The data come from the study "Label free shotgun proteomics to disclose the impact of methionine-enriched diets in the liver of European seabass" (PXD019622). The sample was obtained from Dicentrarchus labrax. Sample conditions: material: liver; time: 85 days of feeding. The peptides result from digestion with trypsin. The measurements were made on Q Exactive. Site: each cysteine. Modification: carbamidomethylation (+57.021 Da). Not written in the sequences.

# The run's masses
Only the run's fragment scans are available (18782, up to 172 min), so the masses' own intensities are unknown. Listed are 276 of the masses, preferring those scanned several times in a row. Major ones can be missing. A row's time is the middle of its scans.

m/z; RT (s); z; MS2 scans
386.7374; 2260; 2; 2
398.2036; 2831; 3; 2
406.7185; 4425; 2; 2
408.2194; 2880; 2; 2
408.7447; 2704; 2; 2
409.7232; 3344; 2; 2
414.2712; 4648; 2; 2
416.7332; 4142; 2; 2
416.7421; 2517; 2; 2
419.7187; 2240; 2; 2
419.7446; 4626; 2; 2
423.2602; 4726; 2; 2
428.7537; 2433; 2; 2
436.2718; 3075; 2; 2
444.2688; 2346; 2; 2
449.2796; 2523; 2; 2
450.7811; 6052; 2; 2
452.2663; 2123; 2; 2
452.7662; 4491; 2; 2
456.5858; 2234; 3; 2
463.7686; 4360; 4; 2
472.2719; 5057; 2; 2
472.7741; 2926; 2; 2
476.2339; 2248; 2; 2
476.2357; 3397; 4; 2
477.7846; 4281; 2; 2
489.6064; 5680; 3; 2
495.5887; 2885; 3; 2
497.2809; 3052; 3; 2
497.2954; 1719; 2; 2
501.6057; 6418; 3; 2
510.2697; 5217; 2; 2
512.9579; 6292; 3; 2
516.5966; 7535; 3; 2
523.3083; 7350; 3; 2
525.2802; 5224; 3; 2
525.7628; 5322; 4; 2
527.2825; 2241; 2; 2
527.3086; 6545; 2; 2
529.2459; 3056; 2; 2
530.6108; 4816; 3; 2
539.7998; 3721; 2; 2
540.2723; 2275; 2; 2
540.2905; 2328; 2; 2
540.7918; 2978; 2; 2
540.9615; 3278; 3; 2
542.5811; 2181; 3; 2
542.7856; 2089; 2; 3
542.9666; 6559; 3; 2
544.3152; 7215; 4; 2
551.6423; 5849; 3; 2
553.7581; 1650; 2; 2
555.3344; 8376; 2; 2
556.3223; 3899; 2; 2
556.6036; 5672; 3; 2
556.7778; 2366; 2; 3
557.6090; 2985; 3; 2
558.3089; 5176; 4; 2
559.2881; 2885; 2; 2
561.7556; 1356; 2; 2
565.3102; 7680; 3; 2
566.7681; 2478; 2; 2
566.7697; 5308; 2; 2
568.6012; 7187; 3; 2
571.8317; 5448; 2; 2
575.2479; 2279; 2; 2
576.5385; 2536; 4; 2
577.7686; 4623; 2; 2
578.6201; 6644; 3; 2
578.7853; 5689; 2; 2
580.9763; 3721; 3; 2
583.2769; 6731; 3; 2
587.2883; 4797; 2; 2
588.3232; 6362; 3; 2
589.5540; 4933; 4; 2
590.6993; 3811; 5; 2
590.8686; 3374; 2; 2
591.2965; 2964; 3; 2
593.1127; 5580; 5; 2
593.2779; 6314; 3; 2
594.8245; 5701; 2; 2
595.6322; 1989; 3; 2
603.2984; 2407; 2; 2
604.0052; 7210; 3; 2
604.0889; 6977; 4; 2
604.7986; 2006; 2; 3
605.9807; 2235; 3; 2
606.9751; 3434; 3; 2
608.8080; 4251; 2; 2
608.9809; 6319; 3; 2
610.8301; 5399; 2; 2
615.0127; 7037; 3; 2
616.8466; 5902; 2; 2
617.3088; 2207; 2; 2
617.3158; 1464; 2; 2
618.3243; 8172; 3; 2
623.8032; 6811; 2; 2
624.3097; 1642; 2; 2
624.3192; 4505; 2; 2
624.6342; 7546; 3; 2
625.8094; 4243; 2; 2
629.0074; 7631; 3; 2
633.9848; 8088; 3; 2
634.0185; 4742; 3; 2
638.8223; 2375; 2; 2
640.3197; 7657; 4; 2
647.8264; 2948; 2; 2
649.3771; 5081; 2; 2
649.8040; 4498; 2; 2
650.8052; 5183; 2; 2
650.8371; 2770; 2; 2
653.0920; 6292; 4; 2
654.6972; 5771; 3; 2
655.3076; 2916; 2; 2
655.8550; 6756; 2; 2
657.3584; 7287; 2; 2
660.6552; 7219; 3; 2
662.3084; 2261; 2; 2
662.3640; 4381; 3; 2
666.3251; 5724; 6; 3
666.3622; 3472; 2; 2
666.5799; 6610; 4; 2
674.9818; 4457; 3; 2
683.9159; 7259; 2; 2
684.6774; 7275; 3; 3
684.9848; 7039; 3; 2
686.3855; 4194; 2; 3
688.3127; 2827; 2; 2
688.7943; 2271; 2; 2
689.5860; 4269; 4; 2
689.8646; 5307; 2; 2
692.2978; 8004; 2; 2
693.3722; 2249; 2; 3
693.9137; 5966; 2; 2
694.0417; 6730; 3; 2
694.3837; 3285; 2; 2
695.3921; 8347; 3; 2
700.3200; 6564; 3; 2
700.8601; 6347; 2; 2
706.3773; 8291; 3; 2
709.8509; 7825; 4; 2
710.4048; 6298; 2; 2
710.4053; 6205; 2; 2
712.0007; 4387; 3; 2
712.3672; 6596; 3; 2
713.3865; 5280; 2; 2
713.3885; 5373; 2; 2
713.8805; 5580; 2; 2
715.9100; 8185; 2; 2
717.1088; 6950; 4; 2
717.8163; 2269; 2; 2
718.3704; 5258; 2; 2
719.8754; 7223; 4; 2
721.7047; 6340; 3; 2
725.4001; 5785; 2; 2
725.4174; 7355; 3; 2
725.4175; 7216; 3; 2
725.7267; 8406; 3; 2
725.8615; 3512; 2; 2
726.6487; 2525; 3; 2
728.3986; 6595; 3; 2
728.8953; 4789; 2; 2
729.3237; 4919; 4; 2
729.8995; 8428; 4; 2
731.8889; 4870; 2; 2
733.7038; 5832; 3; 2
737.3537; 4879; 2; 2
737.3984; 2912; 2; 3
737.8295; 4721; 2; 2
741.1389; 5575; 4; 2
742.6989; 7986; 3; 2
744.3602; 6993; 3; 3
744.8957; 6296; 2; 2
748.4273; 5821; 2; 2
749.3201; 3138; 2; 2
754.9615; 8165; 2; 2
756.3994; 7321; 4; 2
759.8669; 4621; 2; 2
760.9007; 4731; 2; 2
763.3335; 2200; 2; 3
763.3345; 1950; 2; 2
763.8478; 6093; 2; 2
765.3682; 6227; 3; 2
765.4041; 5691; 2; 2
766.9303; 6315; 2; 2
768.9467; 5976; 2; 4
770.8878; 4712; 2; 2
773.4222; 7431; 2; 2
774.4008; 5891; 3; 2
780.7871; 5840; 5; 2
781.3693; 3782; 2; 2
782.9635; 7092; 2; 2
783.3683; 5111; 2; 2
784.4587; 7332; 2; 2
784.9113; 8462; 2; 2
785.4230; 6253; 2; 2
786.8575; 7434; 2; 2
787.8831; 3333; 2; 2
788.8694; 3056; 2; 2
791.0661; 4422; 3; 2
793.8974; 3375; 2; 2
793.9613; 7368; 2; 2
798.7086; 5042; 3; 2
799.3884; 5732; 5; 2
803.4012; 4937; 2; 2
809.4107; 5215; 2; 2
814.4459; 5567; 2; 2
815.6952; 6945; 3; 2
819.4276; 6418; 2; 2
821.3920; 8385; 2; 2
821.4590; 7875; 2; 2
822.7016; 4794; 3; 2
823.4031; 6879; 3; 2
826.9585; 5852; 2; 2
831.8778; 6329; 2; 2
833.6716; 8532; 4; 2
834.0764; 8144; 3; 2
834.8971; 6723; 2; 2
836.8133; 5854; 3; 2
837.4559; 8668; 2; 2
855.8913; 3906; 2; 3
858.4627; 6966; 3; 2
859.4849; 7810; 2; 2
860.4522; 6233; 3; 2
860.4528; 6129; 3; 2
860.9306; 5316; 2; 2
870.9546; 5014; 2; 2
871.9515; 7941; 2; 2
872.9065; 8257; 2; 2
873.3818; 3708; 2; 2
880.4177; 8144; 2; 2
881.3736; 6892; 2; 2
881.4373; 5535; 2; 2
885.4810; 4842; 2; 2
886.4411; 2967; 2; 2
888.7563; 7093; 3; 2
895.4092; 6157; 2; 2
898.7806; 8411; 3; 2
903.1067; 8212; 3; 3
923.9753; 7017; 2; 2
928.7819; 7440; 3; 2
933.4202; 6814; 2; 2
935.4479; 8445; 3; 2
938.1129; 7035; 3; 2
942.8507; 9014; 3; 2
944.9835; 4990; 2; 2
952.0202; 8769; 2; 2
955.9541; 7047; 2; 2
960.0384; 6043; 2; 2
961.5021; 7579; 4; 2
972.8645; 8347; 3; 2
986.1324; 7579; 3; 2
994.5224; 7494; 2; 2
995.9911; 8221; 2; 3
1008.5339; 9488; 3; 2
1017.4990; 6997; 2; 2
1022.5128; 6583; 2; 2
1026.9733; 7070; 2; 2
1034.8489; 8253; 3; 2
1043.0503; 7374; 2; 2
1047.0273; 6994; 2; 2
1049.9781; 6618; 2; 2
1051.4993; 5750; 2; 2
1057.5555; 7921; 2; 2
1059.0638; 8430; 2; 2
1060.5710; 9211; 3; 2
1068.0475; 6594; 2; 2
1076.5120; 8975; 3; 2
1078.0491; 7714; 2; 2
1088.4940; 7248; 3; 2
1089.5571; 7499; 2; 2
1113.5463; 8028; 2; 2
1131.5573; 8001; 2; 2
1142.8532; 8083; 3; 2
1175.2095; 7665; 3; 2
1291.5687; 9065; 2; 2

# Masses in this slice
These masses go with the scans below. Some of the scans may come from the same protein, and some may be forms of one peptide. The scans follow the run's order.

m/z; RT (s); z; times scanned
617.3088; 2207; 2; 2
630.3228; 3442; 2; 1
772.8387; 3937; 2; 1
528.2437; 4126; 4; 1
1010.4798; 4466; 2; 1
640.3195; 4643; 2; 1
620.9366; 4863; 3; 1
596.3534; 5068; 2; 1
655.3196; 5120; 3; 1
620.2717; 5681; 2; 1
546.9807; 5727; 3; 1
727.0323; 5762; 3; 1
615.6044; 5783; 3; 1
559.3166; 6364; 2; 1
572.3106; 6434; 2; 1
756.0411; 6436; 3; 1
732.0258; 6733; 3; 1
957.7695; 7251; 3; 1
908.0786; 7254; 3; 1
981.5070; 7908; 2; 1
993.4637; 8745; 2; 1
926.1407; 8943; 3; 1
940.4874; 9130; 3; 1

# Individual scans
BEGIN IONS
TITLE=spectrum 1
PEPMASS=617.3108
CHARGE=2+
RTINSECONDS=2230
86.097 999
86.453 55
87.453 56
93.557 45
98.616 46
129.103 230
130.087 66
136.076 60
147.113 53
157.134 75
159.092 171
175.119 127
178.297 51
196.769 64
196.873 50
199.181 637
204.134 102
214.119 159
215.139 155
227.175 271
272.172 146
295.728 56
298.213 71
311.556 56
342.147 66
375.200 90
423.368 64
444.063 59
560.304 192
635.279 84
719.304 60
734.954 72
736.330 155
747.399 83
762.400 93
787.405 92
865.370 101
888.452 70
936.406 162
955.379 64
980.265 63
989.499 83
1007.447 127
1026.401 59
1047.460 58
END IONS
Possible sequences:
1) LLAAETEMNNK	99%
Protein: Kinectin 1 (ktn1, A0A8C4E2Z8)
Fragment ions: y1 at 147.113, y3 at 375.200, y5 at 635.279, y6 at 736.330, y7 at 865.370, y8 at 936.406, y9 at 1007.447, b2 at 227.175, b3 at 298.213, y1-H2O at 129.103, y1-NH3 at 130.087, y6-NH3 at 719.304, a2 at 199.181, imm. L/I at 86.097

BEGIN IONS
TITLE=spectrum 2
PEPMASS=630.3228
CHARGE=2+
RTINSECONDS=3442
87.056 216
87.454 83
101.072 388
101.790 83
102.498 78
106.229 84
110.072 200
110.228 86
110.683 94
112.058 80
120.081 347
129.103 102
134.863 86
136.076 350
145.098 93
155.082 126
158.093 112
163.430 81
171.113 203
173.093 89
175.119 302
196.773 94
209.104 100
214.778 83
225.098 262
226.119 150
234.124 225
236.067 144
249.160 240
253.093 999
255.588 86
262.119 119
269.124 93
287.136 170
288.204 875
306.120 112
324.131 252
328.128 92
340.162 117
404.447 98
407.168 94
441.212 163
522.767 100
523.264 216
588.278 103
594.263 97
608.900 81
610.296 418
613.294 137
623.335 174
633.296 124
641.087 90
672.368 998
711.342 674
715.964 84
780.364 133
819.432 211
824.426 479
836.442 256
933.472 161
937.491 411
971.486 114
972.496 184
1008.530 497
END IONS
Possible sequences:
1) TPQNFPTADLR	99%
Protein: Plasminogen (plg, A0A8C4EPU0)
Fragment ions: y1 at 175.119, y2 at 288.204, y6 at 672.368, y7 at 819.432, y8 at 933.472, b4 at 441.212, b5 at 588.278, y1-NH3 at 158.093, a2 at 171.113, PQN internal at 340.162, imm. N at 87.056, imm. Q at 101.072, imm. F at 120.081
Looks chimeric with: DHATNVGIMFR (2+), giving b2 at 253.093, b3 at 324.131, y5 at 623.335, y7 at 836.442, y8 at 937.491, y9 at 1008.530

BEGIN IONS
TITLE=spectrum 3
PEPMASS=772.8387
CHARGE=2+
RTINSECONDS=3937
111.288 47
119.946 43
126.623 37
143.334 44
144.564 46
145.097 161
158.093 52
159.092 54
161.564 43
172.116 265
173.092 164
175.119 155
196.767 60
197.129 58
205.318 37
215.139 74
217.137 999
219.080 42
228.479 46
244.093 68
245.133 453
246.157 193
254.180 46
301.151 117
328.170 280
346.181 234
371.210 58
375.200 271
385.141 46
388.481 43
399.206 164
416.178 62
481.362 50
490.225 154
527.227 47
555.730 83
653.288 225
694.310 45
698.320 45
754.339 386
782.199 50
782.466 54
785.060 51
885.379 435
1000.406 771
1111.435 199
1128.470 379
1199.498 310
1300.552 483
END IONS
Possible sequences:
1) MLTAQDMTYDEAR	99%
Protein: Spectrin beta chain (LOC127373463, A0A8C4NTF0)
Fragment ions: y1 at 175.119, y2 at 246.157, y3 at 375.200, y4 at 490.225, y5 at 653.288, y6 at 754.339, y7 at 885.379, y8 at 1000.406, y9 at 1128.470, y10 at 1199.498, y11 at 1300.552, b2 at 245.133, b3 at 346.181, y1-NH3 at 158.093, y9-NH3 at 1111.435, y9-H2O++ at 555.730, y12-H2O++ at 698.320, b3-H2O at 328.170, b4-H2O at 399.206, a2 at 217.137, TA-CO internal at 145.097, TA internal at 173.092, LT-H2O internal at 197.129, LT internal at 215.139, QD internal at 244.093, TAQ internal at 301.151, TAQD internal at 416.178

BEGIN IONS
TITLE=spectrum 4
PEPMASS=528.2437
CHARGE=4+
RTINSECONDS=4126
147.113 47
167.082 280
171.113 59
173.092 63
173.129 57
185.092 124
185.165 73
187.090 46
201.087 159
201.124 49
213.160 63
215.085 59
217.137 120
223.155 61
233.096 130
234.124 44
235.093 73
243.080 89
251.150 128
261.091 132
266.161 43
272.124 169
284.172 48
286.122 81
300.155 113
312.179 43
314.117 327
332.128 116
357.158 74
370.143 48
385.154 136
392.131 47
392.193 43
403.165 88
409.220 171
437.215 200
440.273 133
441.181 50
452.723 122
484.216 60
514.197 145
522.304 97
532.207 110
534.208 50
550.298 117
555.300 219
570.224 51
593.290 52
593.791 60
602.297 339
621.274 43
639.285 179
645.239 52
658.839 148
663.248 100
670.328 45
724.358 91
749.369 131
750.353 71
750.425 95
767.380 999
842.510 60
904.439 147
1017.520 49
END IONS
Possible sequences:
1) EMAAEMMIGELHPDDRHK	99%
Protein: Cytochrome b5 (cyb5a, A0A8C4NQ54)
Fragment ions: y1 at 147.113, y2 at 284.172, y3 at 440.273, y4 at 555.300, y5 at 670.328, y6 at 767.380, y7 at 904.439, y7++ at 452.723, y8 at 1017.520, y10++ at 602.297, y11++ at 658.839, y12++ at 724.358, b2 at 261.091, b3 at 332.128, b4 at 403.165, b5 at 532.207, b6 at 663.248, y2-H2O at 266.161, y6-H2O at 749.369, y6-NH3 at 750.353, y10-H2O++ at 593.290, b2-H2O at 243.080, b3-H2O at 314.117, b4-H2O at 385.154, b5-H2O at 514.197, b6-H2O at 645.239, a2 at 233.096, IG internal at 171.113, AE-CO internal at 173.092, AE internal at 201.087, LH-CO internal at 223.155, LH internal at 251.150, AAE internal at 272.124, IGE internal at 300.155, EMM internal at 392.131, GELH internal at 437.215, PDDR internal at 484.216, PDDRH internal at 621.274, y10-H2O++ isotope at 593.791

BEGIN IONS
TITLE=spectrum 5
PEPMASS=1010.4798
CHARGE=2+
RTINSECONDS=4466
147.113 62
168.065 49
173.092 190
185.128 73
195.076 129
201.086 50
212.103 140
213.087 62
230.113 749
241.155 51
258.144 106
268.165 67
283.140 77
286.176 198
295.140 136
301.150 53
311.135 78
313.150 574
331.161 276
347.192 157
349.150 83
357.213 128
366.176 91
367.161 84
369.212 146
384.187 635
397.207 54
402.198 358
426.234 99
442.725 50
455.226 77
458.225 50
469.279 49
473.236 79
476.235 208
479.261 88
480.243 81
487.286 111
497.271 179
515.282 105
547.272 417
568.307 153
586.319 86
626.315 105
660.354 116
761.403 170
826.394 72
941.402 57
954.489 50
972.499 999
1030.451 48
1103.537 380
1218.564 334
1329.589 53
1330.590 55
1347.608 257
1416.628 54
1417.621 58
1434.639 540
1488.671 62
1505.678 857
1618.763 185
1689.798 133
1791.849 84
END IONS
Possible sequences:
1) TQTAIASEDMPNTLAEAEK	99%
Protein: Spectrin beta chain (LOC127373463, A0A8C4NTF0)
Fragment ions: y1 at 147.113, y3 at 347.192, y4 at 476.235, y5 at 547.272, y6 at 660.354, y7 at 761.403, y9 at 972.499, y10 at 1103.537, y11 at 1218.564, y12 at 1347.608, y13 at 1434.639, y14 at 1505.678, y15 at 1618.763, y16 at 1689.798, b2 at 230.113, b3 at 331.161, b4 at 402.198, b5 at 515.282, b6 at 586.319, y2-H2O at 258.144, y4-H2O at 458.225, y9-H2O at 954.489, y12-H2O at 1329.589, y12-NH3 at 1330.590, y13-H2O at 1416.628, y13-NH3 at 1417.621, b2-H2O at 212.103, b2-NH3 at 213.087, b3-H2O at 313.150, b4-H2O at 384.187, b5-H2O at 497.271, b6-H2O at 568.307, b10-H2O at 1030.451, a5 at 487.286, TA internal at 173.092, AI internal at 185.128, AE internal at 201.086, TAI-H2O internal at 268.165, QTA-H2O internal at 283.140, TAI internal at 286.176, QTA internal at 301.150, TAIA internal at 357.213, PNTL internal at 426.234, PNTLAE internal at 626.315

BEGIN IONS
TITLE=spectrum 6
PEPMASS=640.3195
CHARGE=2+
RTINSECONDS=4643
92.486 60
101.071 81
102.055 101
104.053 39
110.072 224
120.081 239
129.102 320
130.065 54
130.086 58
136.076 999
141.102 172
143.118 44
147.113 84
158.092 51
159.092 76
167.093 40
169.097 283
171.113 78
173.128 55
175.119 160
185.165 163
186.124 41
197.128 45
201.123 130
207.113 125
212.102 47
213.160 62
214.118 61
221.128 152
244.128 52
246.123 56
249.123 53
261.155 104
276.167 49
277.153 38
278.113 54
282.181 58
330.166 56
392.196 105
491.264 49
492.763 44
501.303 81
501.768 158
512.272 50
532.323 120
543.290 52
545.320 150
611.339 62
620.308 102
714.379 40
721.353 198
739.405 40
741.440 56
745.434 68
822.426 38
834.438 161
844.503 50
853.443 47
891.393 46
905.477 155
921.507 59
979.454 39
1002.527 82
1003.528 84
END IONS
Possible sequences:
1) GGYPALTEVMNK	99%
Protein: Nipsnap homolog 2 (A0A8P4K9U0)
Fragment ions: y1 at 147.113, y2 at 261.155, y3 at 392.196, y4 at 491.264, y5 at 620.308, y6 at 721.353, y7 at 834.438, y8 at 905.477, y9 at 1002.527, y9++ at 501.768, b3 at 278.113, y1-H2O at 129.102, y1-NH3 at 130.086, y2-NH3 at 244.128, y9-H2O++ at 492.763, PAL internal at 282.181, TEV internal at 330.166, PALTE internal at 512.272, PALTEV internal at 611.339, imm. E at 102.055, imm. M at 104.053, imm. Y at 136.076, y9 isotope at 1003.528

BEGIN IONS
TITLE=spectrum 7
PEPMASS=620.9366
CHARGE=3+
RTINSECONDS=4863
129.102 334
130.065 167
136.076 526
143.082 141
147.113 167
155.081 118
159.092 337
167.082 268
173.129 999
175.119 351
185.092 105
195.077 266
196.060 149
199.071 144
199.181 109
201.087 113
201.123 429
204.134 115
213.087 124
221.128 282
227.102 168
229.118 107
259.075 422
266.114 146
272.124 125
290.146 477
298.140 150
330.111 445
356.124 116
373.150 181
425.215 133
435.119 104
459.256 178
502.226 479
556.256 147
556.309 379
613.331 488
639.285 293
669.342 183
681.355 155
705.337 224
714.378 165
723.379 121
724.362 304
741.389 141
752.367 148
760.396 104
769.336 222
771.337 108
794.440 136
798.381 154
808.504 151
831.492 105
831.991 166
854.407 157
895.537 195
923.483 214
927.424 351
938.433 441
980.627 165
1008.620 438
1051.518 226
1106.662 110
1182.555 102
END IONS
Possible sequences:
1) EM(ox)AAEMMIGELHPDDR	99%
Protein: Cytochrome b5 (cyb5a, A0A8C4NQ54)
Fragment ions: y1 at 175.119, y2 at 290.146, y4 at 502.226, y5 at 639.285, y6 at 752.367, y8 at 938.433, y9 at 1051.518, y10 at 1182.555, b2-CH4SO at 213.087, b2-H2O at 259.075, b3-H2O at 330.111, AAE internal at 272.124

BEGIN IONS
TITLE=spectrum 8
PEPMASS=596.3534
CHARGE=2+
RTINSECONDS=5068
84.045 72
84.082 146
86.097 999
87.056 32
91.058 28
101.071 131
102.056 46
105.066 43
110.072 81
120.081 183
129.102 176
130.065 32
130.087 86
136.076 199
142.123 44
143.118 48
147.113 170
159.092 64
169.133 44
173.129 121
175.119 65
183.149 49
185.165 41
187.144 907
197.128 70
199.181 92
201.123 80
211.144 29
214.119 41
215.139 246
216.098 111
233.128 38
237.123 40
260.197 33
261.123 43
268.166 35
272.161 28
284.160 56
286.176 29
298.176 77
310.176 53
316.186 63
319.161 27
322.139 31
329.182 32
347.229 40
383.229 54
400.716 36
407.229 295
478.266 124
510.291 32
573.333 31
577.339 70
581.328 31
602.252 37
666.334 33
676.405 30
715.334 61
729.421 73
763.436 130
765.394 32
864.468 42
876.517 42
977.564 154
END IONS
Possible sequences:
1) TITLSVVAPYK	99%
Protein: Ig-like domain-containing protein (LOC127370695, A0A8P4KK41)
Fragment ions: y1 at 147.113, y2 at 310.176, y3 at 407.229, y4 at 478.266, y5 at 577.339, y6 at 676.405, y7 at 763.436, y8 at 876.517, y9 at 977.564, b2 at 215.139, b3 at 316.186, y1-H2O at 129.102, y1-NH3 at 130.087, b2-H2O at 197.128, b3-H2O at 298.176, a2 at 187.144, LS-CO internal at 173.129, LS internal at 201.123, PY-CO internal at 233.128, PY internal at 261.123, VAP internal at 268.166, SVV internal at 286.176, imm. K-NH3 at 84.082, imm. L/I at 86.097, imm. Y at 136.076

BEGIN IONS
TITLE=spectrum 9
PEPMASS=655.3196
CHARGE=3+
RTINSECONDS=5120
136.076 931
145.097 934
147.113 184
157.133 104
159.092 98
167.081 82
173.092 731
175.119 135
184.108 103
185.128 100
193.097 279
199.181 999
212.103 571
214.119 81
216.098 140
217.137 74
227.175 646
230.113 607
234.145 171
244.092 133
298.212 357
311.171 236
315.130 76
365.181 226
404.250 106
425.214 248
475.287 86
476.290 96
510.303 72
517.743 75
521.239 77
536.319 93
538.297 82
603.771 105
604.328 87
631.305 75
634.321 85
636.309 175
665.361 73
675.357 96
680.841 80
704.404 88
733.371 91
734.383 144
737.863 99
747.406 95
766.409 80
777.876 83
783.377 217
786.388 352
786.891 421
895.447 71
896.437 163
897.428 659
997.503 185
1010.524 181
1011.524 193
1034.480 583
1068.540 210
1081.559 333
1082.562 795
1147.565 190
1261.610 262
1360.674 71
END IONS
Possible sequences:
1) TAGYPNVNIHNFSTSWR	99%
Protein: Spectrin beta chain (LOC127373463, A0A8C4NTF0)
Fragment ions: y1 at 175.119, y5 at 636.309, y6 at 783.377, y7 at 897.428, y8 at 1034.480, y8++ at 517.743, y9 at 1147.565, y10 at 1261.610, y10++ at 631.305, y11 at 1360.674, y11++ at 680.841, y12++ at 737.863, y13++ at 786.388, y15++ at 896.437, b2 at 173.092, b3 at 230.113, y13-NH3++ at 777.876, b3-H2O at 212.103, a2 at 145.097, NV internal at 214.119, PNV internal at 311.171, PNVN internal at 425.214, PNVNI internal at 538.297, PNVNIH internal at 675.357, imm. Y at 136.076, imm. W at 159.092, y13++ isotope at 786.891

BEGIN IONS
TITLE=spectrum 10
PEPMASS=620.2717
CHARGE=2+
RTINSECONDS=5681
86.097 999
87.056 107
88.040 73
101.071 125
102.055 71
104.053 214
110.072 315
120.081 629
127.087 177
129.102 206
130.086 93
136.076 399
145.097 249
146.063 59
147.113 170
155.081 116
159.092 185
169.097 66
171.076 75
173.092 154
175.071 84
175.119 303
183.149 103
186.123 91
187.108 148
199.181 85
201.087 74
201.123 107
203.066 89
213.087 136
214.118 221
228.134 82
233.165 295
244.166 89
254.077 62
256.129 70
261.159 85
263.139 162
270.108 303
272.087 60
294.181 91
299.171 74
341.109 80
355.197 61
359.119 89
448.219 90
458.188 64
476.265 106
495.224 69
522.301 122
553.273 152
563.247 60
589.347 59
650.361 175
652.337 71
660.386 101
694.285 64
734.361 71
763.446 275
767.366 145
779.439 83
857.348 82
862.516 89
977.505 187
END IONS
Possible sequences:
1) GPDLYMDWDK	99%
Protein: Xanthine dehydrogenase/oxidase (A0A8C4IQP1)
Fragment ions: y1 at 147.113, y3 at 448.219, y4 at 563.247, y5 at 694.285, y6 at 857.348, b2 at 155.081, b3 at 270.108, y1-H2O at 129.102, y1-NH3 at 130.086, a2 at 127.087, imm. L/I at 86.097, imm. D at 88.040, imm. M at 104.053, imm. Y at 136.076, imm. W at 159.092

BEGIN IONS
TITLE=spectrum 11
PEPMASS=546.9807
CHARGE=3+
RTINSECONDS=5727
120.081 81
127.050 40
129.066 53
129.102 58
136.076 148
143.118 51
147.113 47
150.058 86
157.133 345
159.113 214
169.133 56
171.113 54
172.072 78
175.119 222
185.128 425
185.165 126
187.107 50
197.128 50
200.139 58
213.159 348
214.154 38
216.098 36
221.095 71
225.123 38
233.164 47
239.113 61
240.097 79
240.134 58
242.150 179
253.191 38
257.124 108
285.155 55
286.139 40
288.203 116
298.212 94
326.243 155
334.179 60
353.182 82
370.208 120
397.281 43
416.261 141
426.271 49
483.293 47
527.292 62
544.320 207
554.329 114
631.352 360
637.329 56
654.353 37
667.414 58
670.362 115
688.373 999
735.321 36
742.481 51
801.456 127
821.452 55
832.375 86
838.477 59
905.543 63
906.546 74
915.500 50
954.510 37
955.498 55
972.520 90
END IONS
Possible sequences:
1) ALIQQLGNLGSQQIR	99%
Protein: Xanthine dehydrogenase/oxidase (A0A8C4IQP1)
Fragment ions: y1 at 175.119, y2 at 288.203, y3 at 416.261, y4 at 544.320, y5 at 631.352, y6 at 688.373, y7 at 801.456, y8 at 915.500, y9 at 972.520, b2 at 185.128, b3 at 298.212, b4 at 426.271, b5 at 554.329, b6 at 667.414, b8 at 838.477, y4-NH3 at 527.292, y6-H2O at 670.362, y9-H2O at 954.510, y9-NH3 at 955.498, b8-NH3 at 821.452, a2 at 157.133, LG-CO internal at 143.118, LG internal at 171.113, GN internal at 172.072, IQ-CO internal at 214.154, SQ internal at 216.098, IQ internal at 242.150, QQ internal at 257.124, LGN internal at 285.155, IQQ internal at 370.208, LIQQ internal at 483.293

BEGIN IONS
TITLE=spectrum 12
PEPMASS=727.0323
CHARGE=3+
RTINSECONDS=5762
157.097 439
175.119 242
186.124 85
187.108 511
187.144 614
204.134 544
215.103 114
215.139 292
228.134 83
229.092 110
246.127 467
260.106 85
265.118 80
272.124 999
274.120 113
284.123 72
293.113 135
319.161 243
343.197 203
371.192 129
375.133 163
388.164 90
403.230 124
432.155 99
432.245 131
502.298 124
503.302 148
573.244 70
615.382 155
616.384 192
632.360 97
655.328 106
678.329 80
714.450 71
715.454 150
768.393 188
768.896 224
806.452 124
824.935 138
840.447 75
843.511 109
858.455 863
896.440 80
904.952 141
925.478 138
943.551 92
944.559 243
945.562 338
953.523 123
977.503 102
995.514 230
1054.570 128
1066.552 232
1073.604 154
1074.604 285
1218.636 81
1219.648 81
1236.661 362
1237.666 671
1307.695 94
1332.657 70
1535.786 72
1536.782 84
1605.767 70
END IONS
Possible sequences:
1) GVDVCINNAGLAHPESLLN(deam)GK	99%
Protein: Dehydrogenase/reductase SDR family member 11 (LOC127362485, A0A8C4IE19)
Fragment ions: y2 at 204.134, y3 at 319.161, y4 at 432.245, y6 at 632.360, y8 at 858.455, y9 at 995.514, y10 at 1066.552, y12 at 1236.661, y13 at 1307.695, y15 at 1535.786, y15++ at 768.393, y16++ at 824.935, y17++ at 904.952, b2 at 157.097, b3 at 272.124, b4 at 371.192, y2-H2O at 186.124, y2-NH3 at 187.108, y8-H2O at 840.447, y9-H2O at 977.503, y12-H2O at 1218.636, y17-NH3++ at 896.440, a4 at 343.197, VD internal at 215.103, IN internal at 228.134, NN internal at 229.092, CI-CO internal at 246.127, VC internal at 260.106, CI internal at 274.120, DVC internal at 375.133, CIN internal at 388.164, PESLLN(deam) internal at 655.328, y15++ isotope at 768.896, y12-H2O isotope at 1219.648, y15 isotope at 1536.782

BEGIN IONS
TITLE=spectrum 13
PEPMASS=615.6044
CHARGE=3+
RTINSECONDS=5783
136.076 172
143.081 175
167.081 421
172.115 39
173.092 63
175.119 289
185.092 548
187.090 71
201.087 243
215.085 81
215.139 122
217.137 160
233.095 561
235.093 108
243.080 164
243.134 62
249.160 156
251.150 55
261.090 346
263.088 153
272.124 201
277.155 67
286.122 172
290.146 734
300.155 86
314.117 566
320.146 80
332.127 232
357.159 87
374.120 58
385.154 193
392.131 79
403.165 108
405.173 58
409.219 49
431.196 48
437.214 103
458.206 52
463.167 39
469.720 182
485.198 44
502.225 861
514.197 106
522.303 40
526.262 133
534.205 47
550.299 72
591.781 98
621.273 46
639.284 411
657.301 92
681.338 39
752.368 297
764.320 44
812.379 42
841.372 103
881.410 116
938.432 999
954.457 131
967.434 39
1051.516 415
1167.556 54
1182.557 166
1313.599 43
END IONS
Compared with scan 7, the neutral mass is about 16.00 Da lighter. The peaks in common include scan 7's y1, y2, y4, y5, y6, y8, y9 and y10.
Possible sequences:
1) EMAAEMMIGELHPDDR	99%
Protein: Cytochrome b5 (cyb5a, A0A8C4NQ54)
Fragment ions: y1 at 175.119, y2 at 290.146, y3 at 405.173, y4 at 502.225, y5 at 639.284, y5++ at 320.146, y6 at 752.368, y7 at 881.410, y8 at 938.432, y8++ at 469.720, y9 at 1051.516, y9++ at 526.262, y10 at 1182.557, y10++ at 591.781, y11 at 1313.599, y11++ at 657.301, b2 at 261.090, b3 at 332.127, b4 at 403.165, y4-NH3 at 485.198, y5-H2O at 621.273, b2-H2O at 243.080, b3-H2O at 314.117, b4-H2O at 385.154, b5-H2O at 514.197, a2 at 233.095, AA internal at 143.081, AE-CO internal at 173.092, AE internal at 201.087, EL-CO internal at 215.139, MM-CO internal at 235.093, EL internal at 243.134, LH internal at 251.150, MM internal at 263.088, AAE internal at 272.124, IGE internal at 300.155, EMM-H2O internal at 374.120, EMM internal at 392.131, MIGE internal at 431.196, GELH internal at 437.214, AEMM internal at 463.167

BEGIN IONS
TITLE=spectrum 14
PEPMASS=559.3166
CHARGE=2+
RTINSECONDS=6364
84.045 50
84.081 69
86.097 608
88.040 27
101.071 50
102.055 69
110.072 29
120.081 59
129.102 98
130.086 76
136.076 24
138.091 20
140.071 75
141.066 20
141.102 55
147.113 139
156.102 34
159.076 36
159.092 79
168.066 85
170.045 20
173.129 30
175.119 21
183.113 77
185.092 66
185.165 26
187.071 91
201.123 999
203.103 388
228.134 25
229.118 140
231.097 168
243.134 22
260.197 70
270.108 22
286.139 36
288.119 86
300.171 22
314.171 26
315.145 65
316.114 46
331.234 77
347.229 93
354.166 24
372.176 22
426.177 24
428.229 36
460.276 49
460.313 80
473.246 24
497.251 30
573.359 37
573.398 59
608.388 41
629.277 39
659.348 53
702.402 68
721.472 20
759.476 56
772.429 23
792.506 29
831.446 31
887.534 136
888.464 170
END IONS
Possible sequences:
1) TEGAWILSLK	99%
Protein: Plasminogen (plg, A0A8C4EPU0)
Fragment ions: y1 at 147.113, y2 at 260.197, y3 at 347.229, y4 at 460.313, y5 at 573.398, y6 at 759.476, y8 at 887.534, b2 at 231.097, b3 at 288.119, y1-H2O at 129.102, y1-NH3 at 130.086, b3-H2O at 270.108, a2 at 203.103, GAW internal at 315.145, GAWI internal at 428.229, imm. E-H2O at 84.045, imm. K-NH3 at 84.081, imm. L/I at 86.097, imm. E at 102.055, imm. W at 159.092

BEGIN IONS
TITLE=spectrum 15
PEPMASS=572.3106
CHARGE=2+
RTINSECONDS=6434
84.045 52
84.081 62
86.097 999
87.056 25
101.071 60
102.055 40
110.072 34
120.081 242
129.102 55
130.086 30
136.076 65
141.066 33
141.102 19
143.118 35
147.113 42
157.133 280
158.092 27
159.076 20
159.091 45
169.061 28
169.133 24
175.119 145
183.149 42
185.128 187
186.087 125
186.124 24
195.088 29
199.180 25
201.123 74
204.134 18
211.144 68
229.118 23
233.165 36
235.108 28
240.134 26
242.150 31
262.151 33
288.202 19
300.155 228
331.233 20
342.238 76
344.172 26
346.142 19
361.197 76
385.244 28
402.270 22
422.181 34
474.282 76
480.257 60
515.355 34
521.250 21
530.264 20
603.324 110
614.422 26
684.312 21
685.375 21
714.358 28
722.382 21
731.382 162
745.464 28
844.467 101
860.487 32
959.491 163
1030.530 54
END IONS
Possible sequences:
1) LADLQELWR	99%
Protein: a variant or close relative of Spectrin beta chain (LOC127373463, A0A8C4NTF0)
Fragment ions: y1 at 175.119, y2 at 361.197, y3 at 474.282, y4 at 603.324, y5 at 731.382, y6 at 844.467, y7 at 959.491, y8 at 1030.530, b2 at 185.128, b3 at 300.155, y1-NH3 at 158.092, y2-NH3 at 344.172, y5-NH3 at 714.358, a2 at 157.133, DL-CO internal at 201.123, DL internal at 229.118, LQ internal at 242.150, imm. E-H2O at 84.045, imm. L/I at 86.097, imm. Q at 101.071, imm. E at 102.055, imm. W at 159.091
Looks chimeric with: ANVDMVLAALK (2+), giving y1 at 147.113, b2 at 186.087, y3 at 331.233, y4 at 402.270, y5 at 515.355, y6 at 614.422, y7 at 745.464, y8 at 860.487

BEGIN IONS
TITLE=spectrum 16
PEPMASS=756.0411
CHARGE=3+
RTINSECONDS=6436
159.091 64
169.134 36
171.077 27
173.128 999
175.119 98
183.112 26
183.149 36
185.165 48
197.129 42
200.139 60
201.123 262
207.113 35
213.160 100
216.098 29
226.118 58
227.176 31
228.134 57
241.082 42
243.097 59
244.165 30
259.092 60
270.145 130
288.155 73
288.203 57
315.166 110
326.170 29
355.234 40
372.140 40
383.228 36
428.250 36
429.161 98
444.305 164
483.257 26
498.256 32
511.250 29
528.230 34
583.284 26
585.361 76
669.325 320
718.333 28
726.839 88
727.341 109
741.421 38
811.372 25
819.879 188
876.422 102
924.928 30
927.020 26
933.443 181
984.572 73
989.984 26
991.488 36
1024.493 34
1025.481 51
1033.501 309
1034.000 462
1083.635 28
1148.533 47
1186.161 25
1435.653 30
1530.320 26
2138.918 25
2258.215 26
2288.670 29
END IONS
Possible sequences:
1) TVSLNLWDTAGQEEYDRLR	99%
Protein: Rho-related GTP-binding protein RhoG (rhogd, A0A8P4FZP8)
Fragment ions: y1 at 175.119, y2 at 288.203, y3 at 444.305, y9++ at 583.284, y11++ at 669.325, y12++ at 726.839, y13++ at 819.879, y14++ at 876.422, y15++ at 933.443, y16++ at 989.984, y17++ at 1033.501, b2 at 201.123, b3 at 288.155, y9-NH3 at 1148.533, y12-NH3 at 1435.653, y13-NH3++ at 811.372, y15-NH3++ at 924.928, y17-H2O++ at 1024.493, b2-H2O at 183.112, b3-H2O at 270.145, b4-H2O at 383.228, b5-NH3 at 498.256, a2 at 173.128, LN-CO internal at 200.139, LN internal at 228.134, EE-H2O internal at 241.082, EE internal at 259.092, SLN internal at 315.166, SLNL internal at 428.250, imm. W at 159.091, y12++ isotope at 727.341, y17++ isotope at 1034.000

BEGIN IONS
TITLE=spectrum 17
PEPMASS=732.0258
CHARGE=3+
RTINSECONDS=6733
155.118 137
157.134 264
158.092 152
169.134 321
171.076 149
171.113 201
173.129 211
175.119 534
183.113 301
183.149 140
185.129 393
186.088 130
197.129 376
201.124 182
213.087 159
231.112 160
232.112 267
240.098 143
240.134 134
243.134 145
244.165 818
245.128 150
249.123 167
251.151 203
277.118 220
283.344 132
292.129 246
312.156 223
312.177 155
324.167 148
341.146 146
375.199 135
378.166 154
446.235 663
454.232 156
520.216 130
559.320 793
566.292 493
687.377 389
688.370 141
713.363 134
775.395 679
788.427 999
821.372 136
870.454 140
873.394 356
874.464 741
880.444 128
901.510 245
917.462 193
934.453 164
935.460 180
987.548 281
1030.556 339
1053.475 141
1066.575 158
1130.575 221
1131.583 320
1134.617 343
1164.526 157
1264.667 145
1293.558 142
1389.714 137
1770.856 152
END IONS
Possible sequences:
1) VSHLEFCYQELTQLAAER	99%
Protein: a variant or close relative of Spectrin beta chain (LOC127373463, A0A8C4NTF0)
Fragment ions: y1 at 175.119, y3 at 375.199, y4 at 446.235, y5 at 559.320, y6 at 687.377, y7 at 788.427, y8 at 901.510, y9 at 1030.556, b3 at 324.167, b5 at 566.292, b6 at 713.363, b7 at 873.394, b10 at 1293.558, y1-NH3 at 158.092
Looks chimeric with: VTEFLVSELEAAR (2+), giving b2 at 201.124, y7 at 775.395, y8 at 874.464, y9 at 987.548, y10 at 1134.617

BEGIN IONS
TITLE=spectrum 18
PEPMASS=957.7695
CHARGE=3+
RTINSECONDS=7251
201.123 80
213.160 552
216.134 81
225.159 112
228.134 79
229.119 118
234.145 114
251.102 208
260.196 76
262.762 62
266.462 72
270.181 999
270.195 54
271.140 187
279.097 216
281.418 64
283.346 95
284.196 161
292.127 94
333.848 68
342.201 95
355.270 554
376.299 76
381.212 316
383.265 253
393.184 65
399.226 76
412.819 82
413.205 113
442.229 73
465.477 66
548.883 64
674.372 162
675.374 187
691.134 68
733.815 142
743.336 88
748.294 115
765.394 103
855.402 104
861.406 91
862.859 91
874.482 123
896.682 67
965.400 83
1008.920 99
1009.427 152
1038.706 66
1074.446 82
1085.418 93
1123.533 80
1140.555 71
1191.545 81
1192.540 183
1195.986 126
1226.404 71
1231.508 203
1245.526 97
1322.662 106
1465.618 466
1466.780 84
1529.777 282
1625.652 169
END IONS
Possible sequences:
1) VLGIVENMSGFVCPHCSECSNIFSK	90%
Protein: Cytosolic Fe-S cluster assembly factor nubp2 (NUBP2, E6ZGY1)
Fragment ions: y2 at 234.145, y3 at 381.212, y7 at 855.402, y10 at 1231.508, y12 at 1465.618, y13 at 1625.652, y14++ at 862.859, b2 at 213.160, b3 at 270.181, b4 at 383.265, y2-H2O at 216.134, a4 at 355.270, LGI internal at 284.196, SGF internal at 292.127, IVE internal at 342.201, GIVE internal at 399.226

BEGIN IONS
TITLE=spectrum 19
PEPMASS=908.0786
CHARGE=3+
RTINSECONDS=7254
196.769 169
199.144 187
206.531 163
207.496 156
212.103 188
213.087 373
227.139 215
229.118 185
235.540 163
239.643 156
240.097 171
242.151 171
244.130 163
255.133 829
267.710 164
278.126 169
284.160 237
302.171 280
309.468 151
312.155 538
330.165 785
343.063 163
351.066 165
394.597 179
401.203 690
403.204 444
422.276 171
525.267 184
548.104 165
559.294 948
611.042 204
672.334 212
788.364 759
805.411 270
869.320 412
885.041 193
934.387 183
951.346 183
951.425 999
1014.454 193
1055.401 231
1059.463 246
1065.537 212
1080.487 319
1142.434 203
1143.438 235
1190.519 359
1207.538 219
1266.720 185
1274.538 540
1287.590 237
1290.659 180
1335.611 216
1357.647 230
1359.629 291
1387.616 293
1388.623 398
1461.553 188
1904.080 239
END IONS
Possible sequences:
1) (ac)-TSVAAEFEHMEIQQQYNDGVNNR	90%
Protein: Spectrin beta chain (LOC127373463, A0A8C4NTF0)
Fragment ions: y3 at 403.204, y5 at 559.294, y7 at 788.364, y8 at 951.425, y10 at 1207.538, y11 at 1335.611, b3 at 330.165, b4 at 401.203, b9 at 1014.454, b11 at 1274.538, b12 at 1387.616, y10-NH3 at 1190.519, b2-H2O at 213.087, b3-H2O at 312.155, a3 at 302.171, a12 at 1359.629, IQ internal at 242.151, b12 isotope at 1388.623

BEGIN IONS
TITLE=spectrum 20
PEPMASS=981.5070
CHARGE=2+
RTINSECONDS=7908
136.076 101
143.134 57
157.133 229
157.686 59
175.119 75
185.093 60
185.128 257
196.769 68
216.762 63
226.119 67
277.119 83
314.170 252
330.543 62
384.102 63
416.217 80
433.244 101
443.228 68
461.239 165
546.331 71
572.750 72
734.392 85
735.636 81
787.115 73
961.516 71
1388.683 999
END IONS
Possible sequences:
1) ALEFIPSDQQVISEMVR	90%
Protein: Pumilio homolog 1 (pum1, A0A8C4IGA8)
Fragment ions: y1 at 175.119, y6 at 734.392, y8 at 961.516, y12 at 1388.683, b2 at 185.128, b3 at 314.170, b4 at 461.239, b4-H2O at 443.228, a2 at 157.133, a4 at 433.244, PS internal at 185.093, EF internal at 277.119

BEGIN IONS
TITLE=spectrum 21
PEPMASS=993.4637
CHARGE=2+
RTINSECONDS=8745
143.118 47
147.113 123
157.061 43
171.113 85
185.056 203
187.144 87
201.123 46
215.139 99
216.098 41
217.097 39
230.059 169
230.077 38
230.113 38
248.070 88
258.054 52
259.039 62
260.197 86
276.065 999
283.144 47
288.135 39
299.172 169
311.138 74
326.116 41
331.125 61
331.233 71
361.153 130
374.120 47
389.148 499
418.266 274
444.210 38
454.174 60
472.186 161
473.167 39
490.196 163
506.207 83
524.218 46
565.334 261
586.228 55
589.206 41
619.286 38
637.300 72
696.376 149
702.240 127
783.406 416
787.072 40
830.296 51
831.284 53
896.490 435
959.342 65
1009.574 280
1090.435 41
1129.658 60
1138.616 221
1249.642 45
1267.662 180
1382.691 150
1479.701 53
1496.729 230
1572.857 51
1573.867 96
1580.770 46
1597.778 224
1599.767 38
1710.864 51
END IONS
Possible sequences:
1) CDLSNEEEILSMFSAIK	99%
Protein: a variant or close relative of Dehydrogenase/reductase SDR family member 11 (LOC127362485, A0A8C4IE19)
Fragment ions: y1 at 147.113, y2 at 260.197, y3 at 331.233, y4 at 418.266, y5 at 565.334, y6 at 696.376, y7 at 783.406, y8 at 896.490, y9 at 1009.574, y10 at 1138.616, y11 at 1267.662, y14 at 1597.778, y15 at 1710.864, b2 at 276.065, b3 at 389.148, b9 at 1090.435, y11-H2O at 1249.642, b2-H2O at 258.054, b6-NH3 at 702.240, b7-H2O at 830.296, b7-NH3 at 831.284, b8-H2O at 959.342, a2 at 248.070, a3 at 361.153, LS internal at 201.123, SNE internal at 331.125, LSNE internal at 444.210

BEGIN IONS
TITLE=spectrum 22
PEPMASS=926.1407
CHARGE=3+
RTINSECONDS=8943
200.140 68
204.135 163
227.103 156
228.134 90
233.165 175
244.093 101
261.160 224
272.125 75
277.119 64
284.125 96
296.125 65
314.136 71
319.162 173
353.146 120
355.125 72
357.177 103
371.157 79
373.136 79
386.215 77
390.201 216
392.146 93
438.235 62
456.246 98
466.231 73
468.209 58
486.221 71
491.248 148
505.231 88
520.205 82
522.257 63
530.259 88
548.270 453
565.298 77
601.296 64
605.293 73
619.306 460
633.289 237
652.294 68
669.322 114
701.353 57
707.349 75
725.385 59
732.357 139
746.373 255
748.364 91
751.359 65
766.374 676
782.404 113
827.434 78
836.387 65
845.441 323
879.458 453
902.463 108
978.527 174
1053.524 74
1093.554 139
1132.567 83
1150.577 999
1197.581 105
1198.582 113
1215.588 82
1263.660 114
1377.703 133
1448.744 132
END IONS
Possible sequences:
1) LFEDQIVGPESIANIGDVLFAGTADGK	99%
Protein: Adipocyte plasma membrane-associated protein (apmap, A0A8C4H7L1)
Fragment ions: y2 at 204.135, y3 at 319.162, y5 at 491.248, y6 at 548.270, y7 at 619.306, y8 at 766.374, y9 at 879.458, y10 at 978.527, y11 at 1093.554, y12 at 1150.577, y13 at 1263.660, y14 at 1377.703, y15 at 1448.744, b2 at 261.160, b3 at 390.201, b4 at 505.231, b5 at 633.289, b6 at 746.373, b7 at 845.441, b8 at 902.463, b11 at 1215.588, y6-H2O at 530.259, y7-H2O at 601.296, y8-H2O at 748.364, y12-H2O at 1132.567, b7-H2O at 827.434, b11-H2O at 1197.581, a2 at 233.165, a5 at 605.293, NI-CO internal at 200.140, PE internal at 227.103, NI internal at 228.134, DQ internal at 244.093, GDV internal at 272.125, FE internal at 277.119, GPE internal at 284.125, PES-H2O internal at 296.125, PES internal at 314.136, EDQ-H2O internal at 355.125, DQI internal at 357.177, GPES internal at 371.157, EDQ internal at 373.136, FED internal at 392.146, DQIV internal at 456.246, EDQI internal at 486.221, FEDQ internal at 520.205, b11-H2O isotope at 1198.582

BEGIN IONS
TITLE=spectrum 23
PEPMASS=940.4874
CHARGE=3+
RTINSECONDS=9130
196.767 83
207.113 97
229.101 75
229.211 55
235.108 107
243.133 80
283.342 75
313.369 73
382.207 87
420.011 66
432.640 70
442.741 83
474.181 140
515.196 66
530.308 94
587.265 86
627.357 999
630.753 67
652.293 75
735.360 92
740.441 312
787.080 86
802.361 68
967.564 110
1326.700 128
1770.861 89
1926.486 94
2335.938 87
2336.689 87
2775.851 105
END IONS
Possible sequences:
1) SLGIKSPSSVQHHQNCRYIFIYGK	60%
2) SFLDQLGFLEIETPMMNIIPGGAVAR	15%
Protein: E3 ubiquitin-protein ligase (rnf157, A0A8P4KEI6), if the peptide is right
Fragment ions (best match): y5 at 627.357, y6 at 740.441, y8++ at 530.308

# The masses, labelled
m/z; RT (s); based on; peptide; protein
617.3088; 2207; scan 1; LLAAETEMNNK; ktn1
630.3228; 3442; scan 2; TPQNFPTADLR; plg
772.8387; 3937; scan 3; MLTAQDMTYDEAR; Spectrin beta chain (A0A8C4NTF0)
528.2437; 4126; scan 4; EMAAEMMIGELHPDDRHK; cyb5a
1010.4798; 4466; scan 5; TQTAIASEDMPNTLAEAEK; Spectrin beta chain (A0A8C4NTF0)
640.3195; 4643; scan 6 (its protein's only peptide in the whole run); GGYPALTEVMNK; Nipsnap homolog 2 (A0A8P4K9U0) (rests on one peptide)
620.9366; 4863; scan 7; EM(ox)AAEMMIGELHPDDR; cyb5a
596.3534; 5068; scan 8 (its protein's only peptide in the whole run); TITLSVVAPYK; Ig-like domain-containing protein (A0A8P4KK41) (rests on one peptide)
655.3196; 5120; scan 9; TAGYPNVNIHNFSTSWR; Spectrin beta chain (A0A8C4NTF0)
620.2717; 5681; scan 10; GPDLYMDWDK; Xanthine dehydrogenase/oxidase (A0A8C4IQP1)
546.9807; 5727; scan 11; ALIQQLGNLGSQQIR; Xanthine dehydrogenase/oxidase (A0A8C4IQP1)
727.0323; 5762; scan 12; GVDVCINNAGLAHPESLLN(deam)GK; Dehydrogenase/reductase SDR family member 11 (A0A8C4IE19)
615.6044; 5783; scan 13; EMAAEMMIGELHPDDR; cyb5a
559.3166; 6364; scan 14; TEGAWILSLK; plg
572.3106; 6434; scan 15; LADLQELWR; a variant or close relative of Spectrin beta chain (A0A8C4NTF0)
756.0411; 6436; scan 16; TVSLNLWDTAGQEEYDRLR; rhogd
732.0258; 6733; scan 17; VSHLEFCYQELTQLAAER; a variant or close relative of Spectrin beta chain (A0A8C4NTF0)
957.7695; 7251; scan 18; VLGIVENMSGFVCPHCSECSNIFSK; NUBP2
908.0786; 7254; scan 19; (ac)-TSVAAEFEHMEIQQQYNDGVNNR; Spectrin beta chain (A0A8C4NTF0)
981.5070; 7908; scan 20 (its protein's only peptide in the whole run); ALEFIPSDQQVISEMVR; pum1 (rests on one peptide)
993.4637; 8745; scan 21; CDLSNEEEILSMFSAIK; a variant or close relative of Dehydrogenase/reductase SDR family member 11 (A0A8C4IE19)
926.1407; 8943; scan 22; LFEDQIVGPESIANIGDVLFAGTADGK; apmap
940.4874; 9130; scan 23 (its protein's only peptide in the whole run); SLGIKSPSSVQHHQNCRYIFIYGK (uncertain); rnf157, if the peptide is right (rests on one peptide)

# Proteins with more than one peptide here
- Scans 2 and 14: 2 peptides of Plasminogen (plg, A0A8C4EPU0). These scans cover residues 28-37 and 416-426 of its 820 residues.
- Scans 3, 5, 9, 15, 17 and 19: 6 peptides of Spectrin beta chain (LOC127373463, A0A8C4NTF0) or of its close relatives.
- Scans 4, 7 and 13: 2 peptides of Cytochrome b5 (cyb5a, A0A8C4NQ54). These scans cover residues 76-93 of its 137 residues.
- Scans 10 and 11: 2 peptides of Xanthine dehydrogenase/oxidase (A0A8C4IQP1). These scans cover residues 335-349 and 1145-1154 of its 1339 residues.
- Scans 12 and 21: 2 peptides of Dehydrogenase/reductase SDR family member 11 (LOC127362485, A0A8C4IE19) or of its close relatives.